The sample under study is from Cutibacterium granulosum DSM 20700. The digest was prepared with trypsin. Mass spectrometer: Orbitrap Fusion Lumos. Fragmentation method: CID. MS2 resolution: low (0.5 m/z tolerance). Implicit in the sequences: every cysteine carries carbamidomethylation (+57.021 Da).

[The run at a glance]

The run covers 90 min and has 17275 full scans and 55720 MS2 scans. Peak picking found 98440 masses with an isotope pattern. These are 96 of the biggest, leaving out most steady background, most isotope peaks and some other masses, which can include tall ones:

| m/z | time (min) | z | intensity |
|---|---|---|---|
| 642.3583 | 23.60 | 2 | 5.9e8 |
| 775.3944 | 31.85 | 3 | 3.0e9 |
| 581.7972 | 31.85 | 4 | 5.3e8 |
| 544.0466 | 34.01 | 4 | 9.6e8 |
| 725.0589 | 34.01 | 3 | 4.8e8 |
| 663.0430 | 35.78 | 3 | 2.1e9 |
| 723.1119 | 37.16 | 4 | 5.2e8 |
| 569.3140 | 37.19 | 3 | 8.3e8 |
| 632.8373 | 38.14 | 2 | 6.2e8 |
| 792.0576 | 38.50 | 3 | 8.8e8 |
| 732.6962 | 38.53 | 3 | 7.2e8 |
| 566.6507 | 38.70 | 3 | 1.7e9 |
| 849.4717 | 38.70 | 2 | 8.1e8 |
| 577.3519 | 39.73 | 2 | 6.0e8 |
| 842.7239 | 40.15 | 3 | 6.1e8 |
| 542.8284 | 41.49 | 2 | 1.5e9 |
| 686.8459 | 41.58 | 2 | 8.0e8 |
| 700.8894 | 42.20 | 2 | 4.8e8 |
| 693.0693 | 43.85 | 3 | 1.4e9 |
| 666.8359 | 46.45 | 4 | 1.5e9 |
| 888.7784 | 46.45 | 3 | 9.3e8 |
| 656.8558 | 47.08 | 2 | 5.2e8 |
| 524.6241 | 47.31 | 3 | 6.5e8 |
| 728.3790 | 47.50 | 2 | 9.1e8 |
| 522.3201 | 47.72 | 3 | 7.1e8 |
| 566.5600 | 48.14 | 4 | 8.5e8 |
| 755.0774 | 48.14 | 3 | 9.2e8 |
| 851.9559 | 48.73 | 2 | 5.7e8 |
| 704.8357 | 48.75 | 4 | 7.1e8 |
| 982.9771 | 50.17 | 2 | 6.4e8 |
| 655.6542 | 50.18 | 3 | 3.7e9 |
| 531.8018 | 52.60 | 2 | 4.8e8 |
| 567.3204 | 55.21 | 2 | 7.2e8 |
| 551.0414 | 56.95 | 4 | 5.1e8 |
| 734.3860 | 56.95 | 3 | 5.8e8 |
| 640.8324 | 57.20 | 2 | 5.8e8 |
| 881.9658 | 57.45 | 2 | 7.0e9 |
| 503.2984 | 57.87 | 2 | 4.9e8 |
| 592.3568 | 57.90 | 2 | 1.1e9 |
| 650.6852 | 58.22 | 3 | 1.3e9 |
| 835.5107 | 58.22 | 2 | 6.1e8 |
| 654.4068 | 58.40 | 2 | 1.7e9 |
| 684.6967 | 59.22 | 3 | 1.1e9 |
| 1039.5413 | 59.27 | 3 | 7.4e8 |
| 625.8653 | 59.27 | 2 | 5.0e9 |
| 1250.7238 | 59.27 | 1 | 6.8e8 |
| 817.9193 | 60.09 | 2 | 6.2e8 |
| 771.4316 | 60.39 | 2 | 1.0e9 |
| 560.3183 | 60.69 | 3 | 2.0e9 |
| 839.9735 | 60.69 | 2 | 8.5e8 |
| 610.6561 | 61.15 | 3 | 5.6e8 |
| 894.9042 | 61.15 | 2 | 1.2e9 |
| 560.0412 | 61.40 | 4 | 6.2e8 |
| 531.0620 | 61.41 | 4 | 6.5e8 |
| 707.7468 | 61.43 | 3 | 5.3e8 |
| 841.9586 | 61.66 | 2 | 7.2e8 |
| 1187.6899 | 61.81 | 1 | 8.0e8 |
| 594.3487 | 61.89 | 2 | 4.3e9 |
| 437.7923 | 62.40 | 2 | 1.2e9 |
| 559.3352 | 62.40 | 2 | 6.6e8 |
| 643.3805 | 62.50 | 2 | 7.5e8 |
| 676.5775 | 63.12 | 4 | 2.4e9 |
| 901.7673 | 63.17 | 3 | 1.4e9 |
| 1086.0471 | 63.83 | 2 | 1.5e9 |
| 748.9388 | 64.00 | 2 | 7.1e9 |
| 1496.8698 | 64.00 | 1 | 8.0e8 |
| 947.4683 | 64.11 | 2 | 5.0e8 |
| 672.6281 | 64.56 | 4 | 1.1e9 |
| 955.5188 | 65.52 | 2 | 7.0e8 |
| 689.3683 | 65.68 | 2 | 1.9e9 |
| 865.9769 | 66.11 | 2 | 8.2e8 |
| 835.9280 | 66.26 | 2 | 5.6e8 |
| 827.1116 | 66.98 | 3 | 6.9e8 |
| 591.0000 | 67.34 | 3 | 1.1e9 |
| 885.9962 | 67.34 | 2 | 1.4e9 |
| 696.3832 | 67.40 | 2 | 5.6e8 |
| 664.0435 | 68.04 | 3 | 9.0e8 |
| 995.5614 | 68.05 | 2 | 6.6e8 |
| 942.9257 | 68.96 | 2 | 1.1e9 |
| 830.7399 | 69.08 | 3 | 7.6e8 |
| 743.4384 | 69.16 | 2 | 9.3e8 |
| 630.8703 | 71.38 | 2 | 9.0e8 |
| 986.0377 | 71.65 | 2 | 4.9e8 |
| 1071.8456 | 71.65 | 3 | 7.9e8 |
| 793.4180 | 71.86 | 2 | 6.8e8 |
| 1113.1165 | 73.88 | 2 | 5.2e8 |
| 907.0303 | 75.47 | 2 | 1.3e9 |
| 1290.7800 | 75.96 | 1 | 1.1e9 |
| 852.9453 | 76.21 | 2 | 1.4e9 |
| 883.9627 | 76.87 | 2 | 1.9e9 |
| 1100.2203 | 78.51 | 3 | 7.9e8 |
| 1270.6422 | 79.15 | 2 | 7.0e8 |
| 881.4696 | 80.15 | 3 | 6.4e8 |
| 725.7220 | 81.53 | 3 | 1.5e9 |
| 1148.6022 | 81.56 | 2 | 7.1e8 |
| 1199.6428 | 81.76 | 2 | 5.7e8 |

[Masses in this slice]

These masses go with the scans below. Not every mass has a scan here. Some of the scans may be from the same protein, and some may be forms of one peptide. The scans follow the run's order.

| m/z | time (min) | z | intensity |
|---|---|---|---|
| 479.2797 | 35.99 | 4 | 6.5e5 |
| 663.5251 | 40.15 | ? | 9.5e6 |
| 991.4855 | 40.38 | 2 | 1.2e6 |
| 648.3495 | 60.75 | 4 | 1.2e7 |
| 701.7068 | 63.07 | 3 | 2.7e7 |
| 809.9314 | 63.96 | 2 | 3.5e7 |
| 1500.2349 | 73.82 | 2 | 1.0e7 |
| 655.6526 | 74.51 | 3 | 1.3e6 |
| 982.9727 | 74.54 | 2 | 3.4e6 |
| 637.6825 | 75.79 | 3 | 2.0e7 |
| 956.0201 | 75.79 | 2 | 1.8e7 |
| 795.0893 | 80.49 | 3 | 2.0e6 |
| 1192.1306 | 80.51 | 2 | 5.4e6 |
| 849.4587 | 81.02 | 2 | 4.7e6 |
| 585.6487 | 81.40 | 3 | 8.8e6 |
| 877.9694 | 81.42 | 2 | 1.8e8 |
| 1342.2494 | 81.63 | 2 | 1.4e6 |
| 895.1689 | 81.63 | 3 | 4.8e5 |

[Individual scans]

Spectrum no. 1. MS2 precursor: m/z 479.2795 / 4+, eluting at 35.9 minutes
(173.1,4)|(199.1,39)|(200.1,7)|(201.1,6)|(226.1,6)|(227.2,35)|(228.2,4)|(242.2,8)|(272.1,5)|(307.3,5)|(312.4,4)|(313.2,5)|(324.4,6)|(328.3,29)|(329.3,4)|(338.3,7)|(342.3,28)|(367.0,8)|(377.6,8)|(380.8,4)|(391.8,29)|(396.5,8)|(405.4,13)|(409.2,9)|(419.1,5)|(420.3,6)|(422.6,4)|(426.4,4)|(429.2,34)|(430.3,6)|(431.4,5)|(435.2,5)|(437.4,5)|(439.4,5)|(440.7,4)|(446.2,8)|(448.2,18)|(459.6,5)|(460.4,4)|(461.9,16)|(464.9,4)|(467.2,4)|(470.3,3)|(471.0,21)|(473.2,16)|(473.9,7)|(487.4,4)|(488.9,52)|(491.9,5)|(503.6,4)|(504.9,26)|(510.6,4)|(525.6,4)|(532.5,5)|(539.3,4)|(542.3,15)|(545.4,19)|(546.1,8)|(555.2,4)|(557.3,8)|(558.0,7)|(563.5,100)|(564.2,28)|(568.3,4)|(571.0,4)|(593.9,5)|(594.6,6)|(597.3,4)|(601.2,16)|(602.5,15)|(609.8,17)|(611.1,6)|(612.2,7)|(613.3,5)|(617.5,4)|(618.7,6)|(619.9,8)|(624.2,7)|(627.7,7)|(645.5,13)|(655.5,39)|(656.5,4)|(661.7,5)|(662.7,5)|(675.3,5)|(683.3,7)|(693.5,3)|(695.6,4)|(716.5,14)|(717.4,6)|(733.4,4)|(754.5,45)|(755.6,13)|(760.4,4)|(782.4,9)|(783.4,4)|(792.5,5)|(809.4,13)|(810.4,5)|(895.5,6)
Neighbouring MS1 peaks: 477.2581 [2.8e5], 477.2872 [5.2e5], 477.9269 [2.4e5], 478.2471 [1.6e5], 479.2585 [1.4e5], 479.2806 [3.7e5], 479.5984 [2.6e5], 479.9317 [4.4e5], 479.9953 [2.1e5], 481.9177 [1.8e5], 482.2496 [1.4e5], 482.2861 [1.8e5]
Explained peaks: none
Leading candidate: unknown

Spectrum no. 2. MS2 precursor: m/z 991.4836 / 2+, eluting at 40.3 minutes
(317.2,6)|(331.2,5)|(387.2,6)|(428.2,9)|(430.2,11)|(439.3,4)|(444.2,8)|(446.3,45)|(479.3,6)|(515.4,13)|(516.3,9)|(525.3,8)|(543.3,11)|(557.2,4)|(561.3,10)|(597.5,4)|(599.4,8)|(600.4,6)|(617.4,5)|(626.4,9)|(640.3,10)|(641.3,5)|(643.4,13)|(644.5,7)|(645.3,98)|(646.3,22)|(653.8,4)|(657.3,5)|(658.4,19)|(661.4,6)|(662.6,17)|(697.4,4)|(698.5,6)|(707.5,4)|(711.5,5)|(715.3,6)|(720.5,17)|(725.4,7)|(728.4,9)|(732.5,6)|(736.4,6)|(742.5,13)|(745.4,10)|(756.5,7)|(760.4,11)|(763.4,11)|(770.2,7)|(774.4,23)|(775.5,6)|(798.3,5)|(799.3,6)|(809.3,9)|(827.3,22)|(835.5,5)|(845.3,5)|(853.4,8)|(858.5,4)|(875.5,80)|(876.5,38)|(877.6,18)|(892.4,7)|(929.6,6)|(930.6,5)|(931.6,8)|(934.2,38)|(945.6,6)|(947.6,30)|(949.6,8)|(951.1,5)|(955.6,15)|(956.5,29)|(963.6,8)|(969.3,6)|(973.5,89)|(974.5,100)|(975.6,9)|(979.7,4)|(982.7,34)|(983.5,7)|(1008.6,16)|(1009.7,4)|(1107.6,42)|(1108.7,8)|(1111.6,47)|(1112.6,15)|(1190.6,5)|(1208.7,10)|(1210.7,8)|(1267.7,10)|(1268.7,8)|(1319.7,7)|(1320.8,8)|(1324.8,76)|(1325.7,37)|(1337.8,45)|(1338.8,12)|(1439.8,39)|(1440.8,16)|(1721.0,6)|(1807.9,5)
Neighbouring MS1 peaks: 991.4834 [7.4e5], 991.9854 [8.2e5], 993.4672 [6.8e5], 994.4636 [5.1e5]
Explained peaks: none
Leading candidate: none found

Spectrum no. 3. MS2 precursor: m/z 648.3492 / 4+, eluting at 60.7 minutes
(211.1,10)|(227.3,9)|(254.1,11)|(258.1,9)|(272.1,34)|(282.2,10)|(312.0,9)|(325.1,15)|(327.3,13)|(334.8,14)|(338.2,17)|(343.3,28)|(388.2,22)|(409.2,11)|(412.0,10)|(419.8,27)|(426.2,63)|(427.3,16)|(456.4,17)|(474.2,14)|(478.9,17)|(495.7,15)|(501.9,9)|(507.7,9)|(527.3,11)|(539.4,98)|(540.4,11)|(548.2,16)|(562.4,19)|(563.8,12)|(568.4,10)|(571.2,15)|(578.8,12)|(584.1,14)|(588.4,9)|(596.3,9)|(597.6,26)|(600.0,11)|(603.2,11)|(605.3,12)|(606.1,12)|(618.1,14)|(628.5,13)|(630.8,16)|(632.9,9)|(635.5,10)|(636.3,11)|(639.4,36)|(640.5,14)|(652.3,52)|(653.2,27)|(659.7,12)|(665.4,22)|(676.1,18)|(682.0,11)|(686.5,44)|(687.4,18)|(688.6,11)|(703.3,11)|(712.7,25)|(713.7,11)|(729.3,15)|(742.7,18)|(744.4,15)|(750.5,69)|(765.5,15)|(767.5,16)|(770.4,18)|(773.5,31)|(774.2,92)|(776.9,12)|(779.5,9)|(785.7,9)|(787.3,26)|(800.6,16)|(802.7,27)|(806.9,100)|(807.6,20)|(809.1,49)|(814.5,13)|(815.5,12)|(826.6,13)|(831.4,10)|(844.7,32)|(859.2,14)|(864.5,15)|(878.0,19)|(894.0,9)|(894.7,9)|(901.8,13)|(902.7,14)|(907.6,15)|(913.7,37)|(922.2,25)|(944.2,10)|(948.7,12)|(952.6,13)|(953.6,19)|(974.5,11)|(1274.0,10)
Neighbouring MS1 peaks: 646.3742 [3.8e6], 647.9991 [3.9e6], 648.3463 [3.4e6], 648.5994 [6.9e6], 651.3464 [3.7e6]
Explained peaks: b3 272.1 | y2 312.0 | b4 343.3 | y3 426.2 | y3 M+1 427.3 | b5 456.4 | y4 539.4 | y4 M+1 540.4 | b6 571.2 | y5 652.3 | y5 M+1 653.2 | y12++ 659.7 | b14++ 729.3 | y20+++ 750.5 | y6 765.5 | y21+++ 774.2 | y22+++ 806.9 | y15++ 809.1 | y8 907.6 | b18++ 913.7 | b9 974.5
Leading candidate: TAVALDEHHPSDPSILAALLLNHR - 0.99

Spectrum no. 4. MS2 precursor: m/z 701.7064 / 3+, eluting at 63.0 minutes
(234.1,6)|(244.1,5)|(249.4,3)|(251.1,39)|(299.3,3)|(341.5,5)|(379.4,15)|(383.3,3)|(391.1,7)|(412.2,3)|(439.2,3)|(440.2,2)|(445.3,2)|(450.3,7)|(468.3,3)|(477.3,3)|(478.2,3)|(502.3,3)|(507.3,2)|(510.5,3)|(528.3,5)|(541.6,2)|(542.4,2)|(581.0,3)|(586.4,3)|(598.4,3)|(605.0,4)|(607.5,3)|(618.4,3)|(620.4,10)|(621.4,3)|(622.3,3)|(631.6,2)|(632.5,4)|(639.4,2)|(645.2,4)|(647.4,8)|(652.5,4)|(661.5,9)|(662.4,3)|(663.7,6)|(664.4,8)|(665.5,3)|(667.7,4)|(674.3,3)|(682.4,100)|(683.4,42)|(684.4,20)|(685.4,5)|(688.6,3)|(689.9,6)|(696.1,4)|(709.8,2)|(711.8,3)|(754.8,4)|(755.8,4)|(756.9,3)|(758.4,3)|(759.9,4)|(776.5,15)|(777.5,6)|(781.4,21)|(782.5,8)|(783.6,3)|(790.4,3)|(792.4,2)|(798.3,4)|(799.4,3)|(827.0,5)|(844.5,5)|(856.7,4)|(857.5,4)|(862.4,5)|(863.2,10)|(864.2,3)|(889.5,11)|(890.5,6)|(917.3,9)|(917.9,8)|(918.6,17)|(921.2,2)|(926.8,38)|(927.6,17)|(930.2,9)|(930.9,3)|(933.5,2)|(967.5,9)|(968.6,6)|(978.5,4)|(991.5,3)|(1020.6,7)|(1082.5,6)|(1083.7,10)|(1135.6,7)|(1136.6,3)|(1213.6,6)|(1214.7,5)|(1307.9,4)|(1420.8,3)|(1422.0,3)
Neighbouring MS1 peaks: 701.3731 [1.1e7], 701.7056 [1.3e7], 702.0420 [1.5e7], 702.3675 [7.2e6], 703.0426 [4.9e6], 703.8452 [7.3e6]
Explained peaks: none
Leading candidate: no peptide assigned

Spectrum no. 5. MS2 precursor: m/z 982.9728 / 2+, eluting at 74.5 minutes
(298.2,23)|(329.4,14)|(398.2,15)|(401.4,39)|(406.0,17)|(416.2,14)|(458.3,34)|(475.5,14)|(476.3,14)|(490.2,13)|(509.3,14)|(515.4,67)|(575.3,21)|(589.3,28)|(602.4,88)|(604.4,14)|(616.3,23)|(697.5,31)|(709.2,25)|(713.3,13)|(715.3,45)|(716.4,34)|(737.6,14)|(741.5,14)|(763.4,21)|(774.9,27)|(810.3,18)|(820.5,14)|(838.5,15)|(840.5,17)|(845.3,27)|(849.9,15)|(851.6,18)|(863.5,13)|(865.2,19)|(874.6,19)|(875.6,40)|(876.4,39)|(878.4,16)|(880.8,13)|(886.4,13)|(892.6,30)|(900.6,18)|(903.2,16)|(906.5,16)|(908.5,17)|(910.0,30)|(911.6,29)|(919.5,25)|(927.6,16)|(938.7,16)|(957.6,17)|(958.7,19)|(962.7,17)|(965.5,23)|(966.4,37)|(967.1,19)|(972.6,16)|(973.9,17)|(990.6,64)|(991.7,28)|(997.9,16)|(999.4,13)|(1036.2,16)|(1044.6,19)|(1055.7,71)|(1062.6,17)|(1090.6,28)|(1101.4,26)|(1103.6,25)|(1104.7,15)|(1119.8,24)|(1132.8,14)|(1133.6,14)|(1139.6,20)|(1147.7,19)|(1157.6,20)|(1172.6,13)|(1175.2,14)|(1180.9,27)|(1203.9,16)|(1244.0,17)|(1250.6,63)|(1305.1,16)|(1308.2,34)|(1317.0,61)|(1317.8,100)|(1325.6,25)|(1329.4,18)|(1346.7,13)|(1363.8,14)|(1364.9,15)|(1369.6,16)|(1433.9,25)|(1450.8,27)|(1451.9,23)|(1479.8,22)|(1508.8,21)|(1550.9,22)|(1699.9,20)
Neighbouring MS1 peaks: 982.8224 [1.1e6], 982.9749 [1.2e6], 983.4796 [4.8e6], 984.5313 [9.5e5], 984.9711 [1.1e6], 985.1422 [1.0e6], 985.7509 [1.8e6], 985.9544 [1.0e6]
Explained peaks: b5-H2O 398.2 | y3 401.4 | b5 416.2 | y4 458.3 | y5 515.4 | y6 602.4 | b7 616.3 | b8-H2O 697.5 | y7 or b8 715.3 | y8 875.6 | b10-H2O 957.6 | parent-H2O++ 973.9 | y9 990.6 | y9 M+1 991.7 | b11 1090.6 | y10 1103.6 | y10 M+1 1104.7 | y11 1250.6 | b13 1363.8 | b14 1450.8 | b14 M+1 1451.9
Leading candidate: SSAGLAEVFLDCLSGGPER - 0.99

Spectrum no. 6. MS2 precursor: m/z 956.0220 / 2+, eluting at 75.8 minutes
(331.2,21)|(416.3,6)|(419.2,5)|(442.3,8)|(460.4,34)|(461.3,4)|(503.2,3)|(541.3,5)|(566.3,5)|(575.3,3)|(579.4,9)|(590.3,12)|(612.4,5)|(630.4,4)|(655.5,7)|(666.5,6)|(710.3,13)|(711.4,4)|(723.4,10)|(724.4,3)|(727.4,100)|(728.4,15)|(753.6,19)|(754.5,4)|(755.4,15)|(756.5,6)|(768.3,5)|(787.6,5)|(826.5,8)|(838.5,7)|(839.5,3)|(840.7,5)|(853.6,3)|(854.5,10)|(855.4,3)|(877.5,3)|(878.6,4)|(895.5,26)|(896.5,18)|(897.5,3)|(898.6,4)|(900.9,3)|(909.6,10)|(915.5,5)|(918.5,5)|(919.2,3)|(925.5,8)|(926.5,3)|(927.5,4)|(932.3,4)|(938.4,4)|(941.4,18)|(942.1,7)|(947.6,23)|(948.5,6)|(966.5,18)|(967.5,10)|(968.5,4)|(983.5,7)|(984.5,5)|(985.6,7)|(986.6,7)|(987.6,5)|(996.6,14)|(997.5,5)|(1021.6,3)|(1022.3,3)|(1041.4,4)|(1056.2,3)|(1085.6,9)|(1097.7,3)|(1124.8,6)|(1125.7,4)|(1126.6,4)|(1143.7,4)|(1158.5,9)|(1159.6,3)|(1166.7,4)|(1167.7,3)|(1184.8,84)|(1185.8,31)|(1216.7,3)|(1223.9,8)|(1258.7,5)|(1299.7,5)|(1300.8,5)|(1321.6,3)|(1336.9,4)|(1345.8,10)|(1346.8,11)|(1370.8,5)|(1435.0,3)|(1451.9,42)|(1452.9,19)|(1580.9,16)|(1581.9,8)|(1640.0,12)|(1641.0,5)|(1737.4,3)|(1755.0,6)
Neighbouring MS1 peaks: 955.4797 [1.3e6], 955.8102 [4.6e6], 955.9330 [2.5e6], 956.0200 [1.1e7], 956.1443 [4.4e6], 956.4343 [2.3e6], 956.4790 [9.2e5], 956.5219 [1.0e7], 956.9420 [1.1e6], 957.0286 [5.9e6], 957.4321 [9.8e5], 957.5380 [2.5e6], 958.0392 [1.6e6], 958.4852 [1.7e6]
Explained peaks: y3 331.2 | y4 460.4 | y4 M+1 461.3 | b5 541.3 | y5 575.3 | b6 612.4 | b7-NH3 710.3 | b7-NH3 M+1 711.4 | b7 727.4 | b7 M+1 728.4 | y7 787.6 | b8 826.5 | y8-NH3 898.6 | y8 915.5 | b9 925.5 | b9 M+1 926.5 | y9 986.6 | y9 M+1 987.6 | b10 996.6 | b10 M+1 997.5 | y10 1085.6 | b11 1124.8 | b11 M+1 1125.7 | y11-H2O 1166.7 | y11 1184.8 | y11 M+1 1185.8 | b12 1223.9 | y12 1299.7 | y12 M+1 1300.8 | b13 1336.9 | y13 1370.8 | b14 1451.9 | b15 1580.9 | b15 M+1 1581.9 | y16 1640.0 | y16 M+1 1641.0 | y17 1755.0
Leading candidate: RDVAVADVVAQVLDEVRG - 0.99

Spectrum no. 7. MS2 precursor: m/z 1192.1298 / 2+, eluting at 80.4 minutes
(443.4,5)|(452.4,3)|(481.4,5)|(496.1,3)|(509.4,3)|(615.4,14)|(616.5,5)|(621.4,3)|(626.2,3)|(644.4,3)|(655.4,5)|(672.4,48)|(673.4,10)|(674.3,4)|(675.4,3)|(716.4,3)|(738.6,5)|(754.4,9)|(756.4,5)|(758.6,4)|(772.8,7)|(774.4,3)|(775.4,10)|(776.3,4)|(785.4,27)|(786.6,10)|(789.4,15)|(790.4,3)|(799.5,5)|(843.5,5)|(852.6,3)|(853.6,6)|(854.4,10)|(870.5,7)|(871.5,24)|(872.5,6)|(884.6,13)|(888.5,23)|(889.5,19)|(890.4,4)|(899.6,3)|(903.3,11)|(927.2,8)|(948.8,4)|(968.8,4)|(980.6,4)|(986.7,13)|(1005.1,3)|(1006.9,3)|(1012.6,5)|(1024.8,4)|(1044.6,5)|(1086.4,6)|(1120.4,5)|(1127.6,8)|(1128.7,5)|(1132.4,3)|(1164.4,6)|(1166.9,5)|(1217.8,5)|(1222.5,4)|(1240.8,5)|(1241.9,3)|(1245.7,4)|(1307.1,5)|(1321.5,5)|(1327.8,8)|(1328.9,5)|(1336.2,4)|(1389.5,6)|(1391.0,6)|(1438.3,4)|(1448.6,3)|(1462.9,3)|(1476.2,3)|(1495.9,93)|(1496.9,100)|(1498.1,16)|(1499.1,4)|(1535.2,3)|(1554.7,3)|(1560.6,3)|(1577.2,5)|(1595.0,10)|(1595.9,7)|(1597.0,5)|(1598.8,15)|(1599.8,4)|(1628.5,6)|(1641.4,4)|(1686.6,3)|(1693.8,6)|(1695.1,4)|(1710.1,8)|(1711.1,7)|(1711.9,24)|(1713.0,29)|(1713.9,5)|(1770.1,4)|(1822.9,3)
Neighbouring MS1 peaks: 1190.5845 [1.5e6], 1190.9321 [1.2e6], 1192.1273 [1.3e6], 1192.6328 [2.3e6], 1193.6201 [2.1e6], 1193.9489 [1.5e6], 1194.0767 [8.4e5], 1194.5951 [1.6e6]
Explained peaks: y5 615.4 | y5 M+1 616.5 | y6 672.4 | y6 M+1 673.4 | y7 785.4 | y7 M+1 786.6 | b7 789.4 | b7 M+1 790.4 | b8-H2O 870.5 | b8-NH3 871.5 | b8-NH3 M+1 872.5 | y8 884.6 | b8 888.5 | y17-H2O++ 903.3 | y19++ 1005.1 | y9 1012.6 | y10 1127.6 | y10 M+1 1128.7 | y11 1240.8 | y11 M+1 1241.9 | y12 1327.8 | y12 M+1 1328.9 | y14 1495.9 | y14 M+1 1496.9 | y15 1595.0 | y15 M+1 1595.9 | b15 1598.8 | b15 M+1 1599.8 | y16 1710.1 | y16 M+1 1711.1 | b16 1711.9 | b16 M+1 1713.0
Leading candidate: NLFDALDVPASLDQVIGPLTER - 0.99

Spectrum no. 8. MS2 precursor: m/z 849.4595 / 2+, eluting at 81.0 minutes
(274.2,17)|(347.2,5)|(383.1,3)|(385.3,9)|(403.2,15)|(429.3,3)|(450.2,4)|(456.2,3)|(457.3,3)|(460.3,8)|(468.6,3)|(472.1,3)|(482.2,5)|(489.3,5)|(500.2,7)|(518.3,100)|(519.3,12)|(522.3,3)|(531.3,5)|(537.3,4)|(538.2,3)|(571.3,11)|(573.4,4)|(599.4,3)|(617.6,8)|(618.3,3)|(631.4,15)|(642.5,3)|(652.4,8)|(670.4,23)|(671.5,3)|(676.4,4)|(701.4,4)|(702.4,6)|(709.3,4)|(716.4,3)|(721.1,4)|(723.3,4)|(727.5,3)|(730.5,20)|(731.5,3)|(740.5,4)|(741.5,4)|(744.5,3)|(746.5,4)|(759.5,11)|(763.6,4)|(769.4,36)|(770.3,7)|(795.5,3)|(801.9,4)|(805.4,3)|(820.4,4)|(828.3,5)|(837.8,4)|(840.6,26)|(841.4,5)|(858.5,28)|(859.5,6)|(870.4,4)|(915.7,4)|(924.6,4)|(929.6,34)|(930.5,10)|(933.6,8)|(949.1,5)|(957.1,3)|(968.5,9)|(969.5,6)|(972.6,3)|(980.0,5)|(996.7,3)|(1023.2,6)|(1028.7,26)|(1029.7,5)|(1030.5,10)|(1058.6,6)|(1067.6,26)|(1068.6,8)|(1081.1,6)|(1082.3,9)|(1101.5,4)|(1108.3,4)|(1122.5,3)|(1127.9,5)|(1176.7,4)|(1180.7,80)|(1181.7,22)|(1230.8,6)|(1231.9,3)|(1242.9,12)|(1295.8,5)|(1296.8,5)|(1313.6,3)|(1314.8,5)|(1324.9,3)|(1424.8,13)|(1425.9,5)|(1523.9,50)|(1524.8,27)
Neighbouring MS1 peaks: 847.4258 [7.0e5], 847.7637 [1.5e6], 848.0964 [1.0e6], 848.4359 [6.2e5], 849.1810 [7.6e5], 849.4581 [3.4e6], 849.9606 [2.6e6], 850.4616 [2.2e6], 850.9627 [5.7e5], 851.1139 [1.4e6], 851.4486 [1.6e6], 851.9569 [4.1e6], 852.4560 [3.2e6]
Explained peaks: y2 274.2 | b4 385.3 | y3 403.2 | b5 456.2 | y4-H2O 500.2 | y4 518.3 | y4 M+1 519.3 | b6 571.3 | y5 631.4 | a7 642.5 | b7-H2O 652.4 | b7 670.4 | b7 M+1 671.5 | y6 730.5 | y6 M+1 731.5 | b8 769.4 | b8 M+1 770.3 | y7 858.5 | y7 M+1 859.5 | y8 929.6 | y8 M+1 930.5 | b10 968.5 | b10 M+1 969.5 | y9 1028.7 | y9 M+1 1029.7 | b11 1067.6 | b11 M+1 1068.6 | b12 1180.7 | b12 M+1 1181.7 | y11 1242.9 | b14 1424.8 | b14 M+1 1425.9 | b15 1523.9 | b15 M+1 1524.8
Leading candidate: DVAVADVVAQVLDEVR - 0.99

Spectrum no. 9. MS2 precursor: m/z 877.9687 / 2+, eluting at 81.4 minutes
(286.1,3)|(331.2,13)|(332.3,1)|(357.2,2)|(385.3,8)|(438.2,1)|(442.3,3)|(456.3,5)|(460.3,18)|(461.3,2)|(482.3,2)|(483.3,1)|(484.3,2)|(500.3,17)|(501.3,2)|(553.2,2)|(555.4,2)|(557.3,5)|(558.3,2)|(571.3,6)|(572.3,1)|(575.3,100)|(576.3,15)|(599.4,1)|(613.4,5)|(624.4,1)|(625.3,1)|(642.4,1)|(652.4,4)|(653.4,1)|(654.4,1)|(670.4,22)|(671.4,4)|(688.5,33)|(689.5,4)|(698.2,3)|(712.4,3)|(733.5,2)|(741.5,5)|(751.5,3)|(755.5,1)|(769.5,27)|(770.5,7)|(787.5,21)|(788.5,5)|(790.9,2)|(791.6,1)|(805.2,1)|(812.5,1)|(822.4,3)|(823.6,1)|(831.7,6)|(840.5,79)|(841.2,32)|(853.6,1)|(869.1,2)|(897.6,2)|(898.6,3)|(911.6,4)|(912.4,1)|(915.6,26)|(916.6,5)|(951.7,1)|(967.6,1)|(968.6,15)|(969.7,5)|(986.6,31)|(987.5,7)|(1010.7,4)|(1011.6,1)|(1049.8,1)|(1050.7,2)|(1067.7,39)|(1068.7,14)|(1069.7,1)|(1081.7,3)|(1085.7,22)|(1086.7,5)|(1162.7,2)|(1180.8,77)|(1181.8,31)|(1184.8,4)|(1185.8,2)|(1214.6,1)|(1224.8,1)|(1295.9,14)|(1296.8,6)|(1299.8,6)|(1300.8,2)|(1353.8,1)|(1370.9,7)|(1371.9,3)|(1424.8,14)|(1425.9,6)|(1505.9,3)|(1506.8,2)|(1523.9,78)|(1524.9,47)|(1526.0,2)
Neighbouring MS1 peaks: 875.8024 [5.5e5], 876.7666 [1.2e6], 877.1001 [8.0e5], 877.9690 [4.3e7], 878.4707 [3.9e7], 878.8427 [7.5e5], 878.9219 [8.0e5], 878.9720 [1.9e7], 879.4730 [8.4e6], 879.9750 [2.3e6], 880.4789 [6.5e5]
Relative to scan 8, the neutral mass is about 57.02 Da heavier. The peaks in common include that scan's b6, b7, b8, b10, b11, b12, b14 and b15. Shifted by that mass: scan 8's y2 to 331.2 (y3 here), y3 to 460.3 (y4 here), y4 to 575.3 (y5 here), y5 to 688.5 (y6 here), y6 to 787.5 (y7 here).
Explained peaks: b3 286.1 | y3 331.2 | b4 385.3 | y4-H2O 442.3 | b5 456.3 | y4 460.3 | y4 M+1 461.3 | y5-H2O 557.3 | b6 571.3 | b6 M+1 572.3 | y5 575.3 | y5 M+1 576.3 | b7-H2O 652.4 | b7-H2O M+1 653.4 | b7 670.4 | y6 688.5 | y6 M+1 689.5 | b8-H2O 751.5 | b8 769.5 | y7 787.5 | y7 M+1 788.5 | b9 840.5 | parent-H2O++ 869.1 | y8-H2O 897.6 | y8-NH3 898.6 | y8 915.6 | y8 M+1 916.6 | b10 968.6 | y9 986.6 | y9 M+1 987.5 | b11 1067.7 | y10 1085.7 | y10 M+1 1086.7 | b12-H2O 1162.7 | b12 1180.8 | b12 M+1 1181.8 | y11 1184.8 | y11 M+1 1185.8 | b13 1295.9 | b13 M+1 1296.8 | y12 1299.8 | y12 M+1 1300.8 | y13 1370.9 | y13 M+1 1371.9 | b14 1424.8 | b14 M+1 1425.9 | b15-H2O 1505.9 | b15 1523.9 | b15 M+1 1524.9
Leading candidate: DVAVADVVAQVLDEVRG - 0.99

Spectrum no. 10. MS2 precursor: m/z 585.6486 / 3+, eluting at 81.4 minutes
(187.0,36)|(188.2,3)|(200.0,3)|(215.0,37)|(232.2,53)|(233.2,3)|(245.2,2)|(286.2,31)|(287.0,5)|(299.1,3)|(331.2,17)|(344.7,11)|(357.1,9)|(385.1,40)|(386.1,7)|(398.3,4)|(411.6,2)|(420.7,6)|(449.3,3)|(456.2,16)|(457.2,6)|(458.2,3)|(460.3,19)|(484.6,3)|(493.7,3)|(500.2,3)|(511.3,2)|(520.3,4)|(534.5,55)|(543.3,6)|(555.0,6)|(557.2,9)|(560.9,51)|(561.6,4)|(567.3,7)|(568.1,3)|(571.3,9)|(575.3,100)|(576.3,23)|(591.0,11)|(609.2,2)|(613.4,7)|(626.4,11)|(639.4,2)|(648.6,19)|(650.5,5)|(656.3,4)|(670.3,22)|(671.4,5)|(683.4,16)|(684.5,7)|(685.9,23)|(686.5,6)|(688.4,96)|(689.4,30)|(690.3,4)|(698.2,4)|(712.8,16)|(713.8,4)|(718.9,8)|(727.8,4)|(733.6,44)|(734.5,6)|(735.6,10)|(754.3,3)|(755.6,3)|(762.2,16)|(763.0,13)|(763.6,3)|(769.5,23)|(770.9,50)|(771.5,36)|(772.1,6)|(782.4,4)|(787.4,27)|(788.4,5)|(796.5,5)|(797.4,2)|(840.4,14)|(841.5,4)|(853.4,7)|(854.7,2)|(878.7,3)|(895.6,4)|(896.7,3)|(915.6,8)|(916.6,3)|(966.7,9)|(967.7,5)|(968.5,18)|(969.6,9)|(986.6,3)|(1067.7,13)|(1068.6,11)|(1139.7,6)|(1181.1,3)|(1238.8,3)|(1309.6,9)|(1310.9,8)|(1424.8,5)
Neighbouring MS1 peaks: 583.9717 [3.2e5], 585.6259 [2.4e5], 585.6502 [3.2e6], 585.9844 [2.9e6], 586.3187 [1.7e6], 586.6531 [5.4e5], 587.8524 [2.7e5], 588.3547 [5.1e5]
Same neutral mass as scan 9, in a different charge state and at about the same time. Shared peaks include scan 9's b14, y3, y4, y5, y6, y7, y8 and y9.
Explained peaks: a2 187.0 | b2 215.0 | y2 232.2 | b3 286.2 | y3 331.2 | y6++ 344.7 | b4 or b8++ 385.1 | b9++ 420.7 | b5 456.2 | b5 M+1 457.2 | y4 460.3 | y9++ 493.7 | b11++ 534.5 | b6 571.3 | y5 575.3 | y5 M+1 576.3 | b12++ 591.0 | b13-H2O++ 639.4 | b13++ 648.6 | y12++ 650.5 | b7 670.3 | y13++ 685.9 | y6 688.4 | y6 M+1 689.4 | b14++ 712.8 | y14++ 735.6 | b8 or y7-H2O 769.5 | y15++ 770.9 | y7 787.4 | y7 M+1 788.4 | b9 or b16++ 840.4 | y8 915.6 | y8 M+1 916.6 | b10 968.5 | b10 M+1 969.6 | y9 986.6 | b11 1067.7 | b11 M+1 1068.6 | b14 1424.8
Leading candidate: DVAVADVVAQVLDEVRG - 0.99

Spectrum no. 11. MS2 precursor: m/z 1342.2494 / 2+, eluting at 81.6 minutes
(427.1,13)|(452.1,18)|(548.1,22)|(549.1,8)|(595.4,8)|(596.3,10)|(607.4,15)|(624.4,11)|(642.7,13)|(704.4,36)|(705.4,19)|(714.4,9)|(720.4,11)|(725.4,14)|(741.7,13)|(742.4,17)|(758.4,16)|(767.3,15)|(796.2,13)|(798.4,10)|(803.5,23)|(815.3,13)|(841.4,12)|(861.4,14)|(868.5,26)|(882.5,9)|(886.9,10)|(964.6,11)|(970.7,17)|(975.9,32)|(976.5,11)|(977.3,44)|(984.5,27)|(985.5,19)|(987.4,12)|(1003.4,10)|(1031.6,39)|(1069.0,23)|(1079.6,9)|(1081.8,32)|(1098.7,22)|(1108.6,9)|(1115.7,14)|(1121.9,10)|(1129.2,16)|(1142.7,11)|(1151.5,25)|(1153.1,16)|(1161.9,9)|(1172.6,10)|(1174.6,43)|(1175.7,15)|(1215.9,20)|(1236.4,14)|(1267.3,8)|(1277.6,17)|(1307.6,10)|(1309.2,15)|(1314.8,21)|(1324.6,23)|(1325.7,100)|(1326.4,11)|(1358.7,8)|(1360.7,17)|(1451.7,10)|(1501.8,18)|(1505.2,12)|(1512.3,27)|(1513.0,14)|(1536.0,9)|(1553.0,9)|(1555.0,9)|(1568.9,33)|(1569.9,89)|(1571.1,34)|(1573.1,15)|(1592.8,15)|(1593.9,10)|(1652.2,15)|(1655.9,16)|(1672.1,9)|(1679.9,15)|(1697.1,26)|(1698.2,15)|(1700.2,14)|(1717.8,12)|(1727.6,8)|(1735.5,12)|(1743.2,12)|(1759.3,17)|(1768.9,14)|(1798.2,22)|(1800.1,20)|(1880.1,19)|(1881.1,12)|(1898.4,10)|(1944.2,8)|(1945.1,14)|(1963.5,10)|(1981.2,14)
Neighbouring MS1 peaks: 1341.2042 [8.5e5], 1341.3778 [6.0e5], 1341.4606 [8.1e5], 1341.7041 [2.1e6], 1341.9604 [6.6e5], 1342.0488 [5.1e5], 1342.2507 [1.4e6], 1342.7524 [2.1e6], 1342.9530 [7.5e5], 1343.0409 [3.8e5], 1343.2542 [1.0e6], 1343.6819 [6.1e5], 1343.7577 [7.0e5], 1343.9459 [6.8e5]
Explained peaks: y8 704.4 | y8 M+1 705.4 | y9 803.5 | b8-H2O 868.5 | b9-NH3 970.7 | y11 1031.6 | b10-NH3 1098.7 | b10 1115.7 | y22++ 1129.2 | b12 1325.7 | y14 1358.7 | b14-H2O 1536.0 | y16 1568.9 | y17 1697.1 | y17 M+1 1698.2 | y19-NH3 1880.1
Leading candidate: LISIVNFVTQPIDLVDLVGVGAGMGR - 0.90

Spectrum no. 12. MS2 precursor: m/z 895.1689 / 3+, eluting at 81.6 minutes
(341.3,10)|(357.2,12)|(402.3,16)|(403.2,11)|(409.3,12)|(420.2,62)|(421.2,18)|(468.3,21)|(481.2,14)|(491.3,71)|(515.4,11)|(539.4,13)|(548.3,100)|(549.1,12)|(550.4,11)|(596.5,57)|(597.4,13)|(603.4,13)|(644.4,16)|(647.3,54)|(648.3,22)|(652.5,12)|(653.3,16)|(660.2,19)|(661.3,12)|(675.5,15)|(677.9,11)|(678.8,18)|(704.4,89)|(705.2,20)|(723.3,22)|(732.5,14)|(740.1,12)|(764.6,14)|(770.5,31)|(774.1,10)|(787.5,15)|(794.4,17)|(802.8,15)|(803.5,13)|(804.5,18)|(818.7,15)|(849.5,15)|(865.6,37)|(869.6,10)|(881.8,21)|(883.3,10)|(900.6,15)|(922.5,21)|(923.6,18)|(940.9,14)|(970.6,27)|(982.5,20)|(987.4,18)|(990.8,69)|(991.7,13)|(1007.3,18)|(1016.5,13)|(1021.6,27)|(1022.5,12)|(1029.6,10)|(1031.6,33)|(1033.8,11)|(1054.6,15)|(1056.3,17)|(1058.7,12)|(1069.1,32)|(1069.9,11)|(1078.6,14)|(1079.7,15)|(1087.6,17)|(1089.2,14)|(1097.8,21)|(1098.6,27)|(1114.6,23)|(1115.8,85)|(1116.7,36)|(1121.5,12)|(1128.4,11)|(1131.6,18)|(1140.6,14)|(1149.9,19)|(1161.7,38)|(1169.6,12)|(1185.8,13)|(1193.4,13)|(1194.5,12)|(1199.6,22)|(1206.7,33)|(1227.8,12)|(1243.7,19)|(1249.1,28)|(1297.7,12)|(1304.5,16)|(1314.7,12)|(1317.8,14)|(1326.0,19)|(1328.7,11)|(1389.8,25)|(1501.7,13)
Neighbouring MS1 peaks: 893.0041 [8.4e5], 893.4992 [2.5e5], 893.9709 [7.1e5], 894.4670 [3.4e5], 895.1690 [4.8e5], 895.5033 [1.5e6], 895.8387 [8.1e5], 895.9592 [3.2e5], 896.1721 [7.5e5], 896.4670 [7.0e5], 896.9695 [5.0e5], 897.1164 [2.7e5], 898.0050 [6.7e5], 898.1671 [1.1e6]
The same neutral mass as scan 11, at another charge and at about the same time. Shared peaks include scan 11's b10, y8, y9 and y11.
Explained peaks: y9++ or y4-H2O 402.3 | b4-H2O 409.3 | y4 420.2 | y4 M+1 421.2 | y5 491.3 | y6 548.3 | y6 M+1 549.1 | y7 647.3 | y7 M+1 648.3 | y8 704.4 | b7-NH3 770.5 | b7 787.5 | y9 803.5 | b9-NH3 970.6 | b18++ 990.8 | y11 1031.6 | y21++ 1079.7 | b10 1115.8 | b10 M+1 1116.7 | y23++ 1185.8 | y13 1243.7
Leading candidate: LISIVNFVTQPIDLVDLVGVGAGMGR - 0.99

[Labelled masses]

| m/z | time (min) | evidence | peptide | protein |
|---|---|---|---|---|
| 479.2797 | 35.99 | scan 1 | unknown | - |
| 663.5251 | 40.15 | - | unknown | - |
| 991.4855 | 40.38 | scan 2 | unknown | - |
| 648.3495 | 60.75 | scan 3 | TAVALDEHHPSDPSILAALLLNHR | mannose-6-phosphate isomerase (A0A9X5LTN1) |
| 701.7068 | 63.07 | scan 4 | unknown | - |
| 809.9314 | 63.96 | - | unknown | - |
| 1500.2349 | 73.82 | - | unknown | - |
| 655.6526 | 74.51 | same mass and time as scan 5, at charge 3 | SSAGLAEVFLDCLSGGPER | mannose-6-phosphate isomerase (A0A9X5LTN1) |
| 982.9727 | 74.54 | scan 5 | SSAGLAEVFLDCLSGGPER | mannose-6-phosphate isomerase (A0A9X5LTN1) |
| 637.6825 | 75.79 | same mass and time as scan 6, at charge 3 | RDVAVADVVAQVLDEVRG | proS |
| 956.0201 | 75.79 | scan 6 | RDVAVADVVAQVLDEVRG | proS |
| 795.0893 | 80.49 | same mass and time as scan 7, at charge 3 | NLFDALDVPASLDQVIGPLTER | mannose-6-phosphate isomerase (A0A9X5LTN1) |
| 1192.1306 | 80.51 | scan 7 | NLFDALDVPASLDQVIGPLTER | mannose-6-phosphate isomerase (A0A9X5LTN1) |
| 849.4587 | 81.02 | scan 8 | DVAVADVVAQVLDEVR | proS |
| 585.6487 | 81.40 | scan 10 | DVAVADVVAQVLDEVRG | proS |
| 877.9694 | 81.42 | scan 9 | DVAVADVVAQVLDEVRG | proS |
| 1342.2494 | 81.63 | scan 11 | LISIVNFVTQPIDLVDLVGVGAGMGR | mannose-6-phosphate isomerase (A0A9X5LTN1) |
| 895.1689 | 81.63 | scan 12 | LISIVNFVTQPIDLVDLVGVGAGMGR | mannose-6-phosphate isomerase (A0A9X5LTN1) |

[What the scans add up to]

- Scans 3, 5, 7, 11 and 12: 4 peptides of mannose-6-phosphate isomerase (L860_08355, A0A9X5LTN1). These scans cover residues 150-171, 173-191, 218-241 and 289-314 of its 393 residues.
- Scans 6, 8, 9 and 10: 3 peptides of Proline--tRNA ligase (proS, U1F940). These scans cover residues 568-585 of its 585 residues.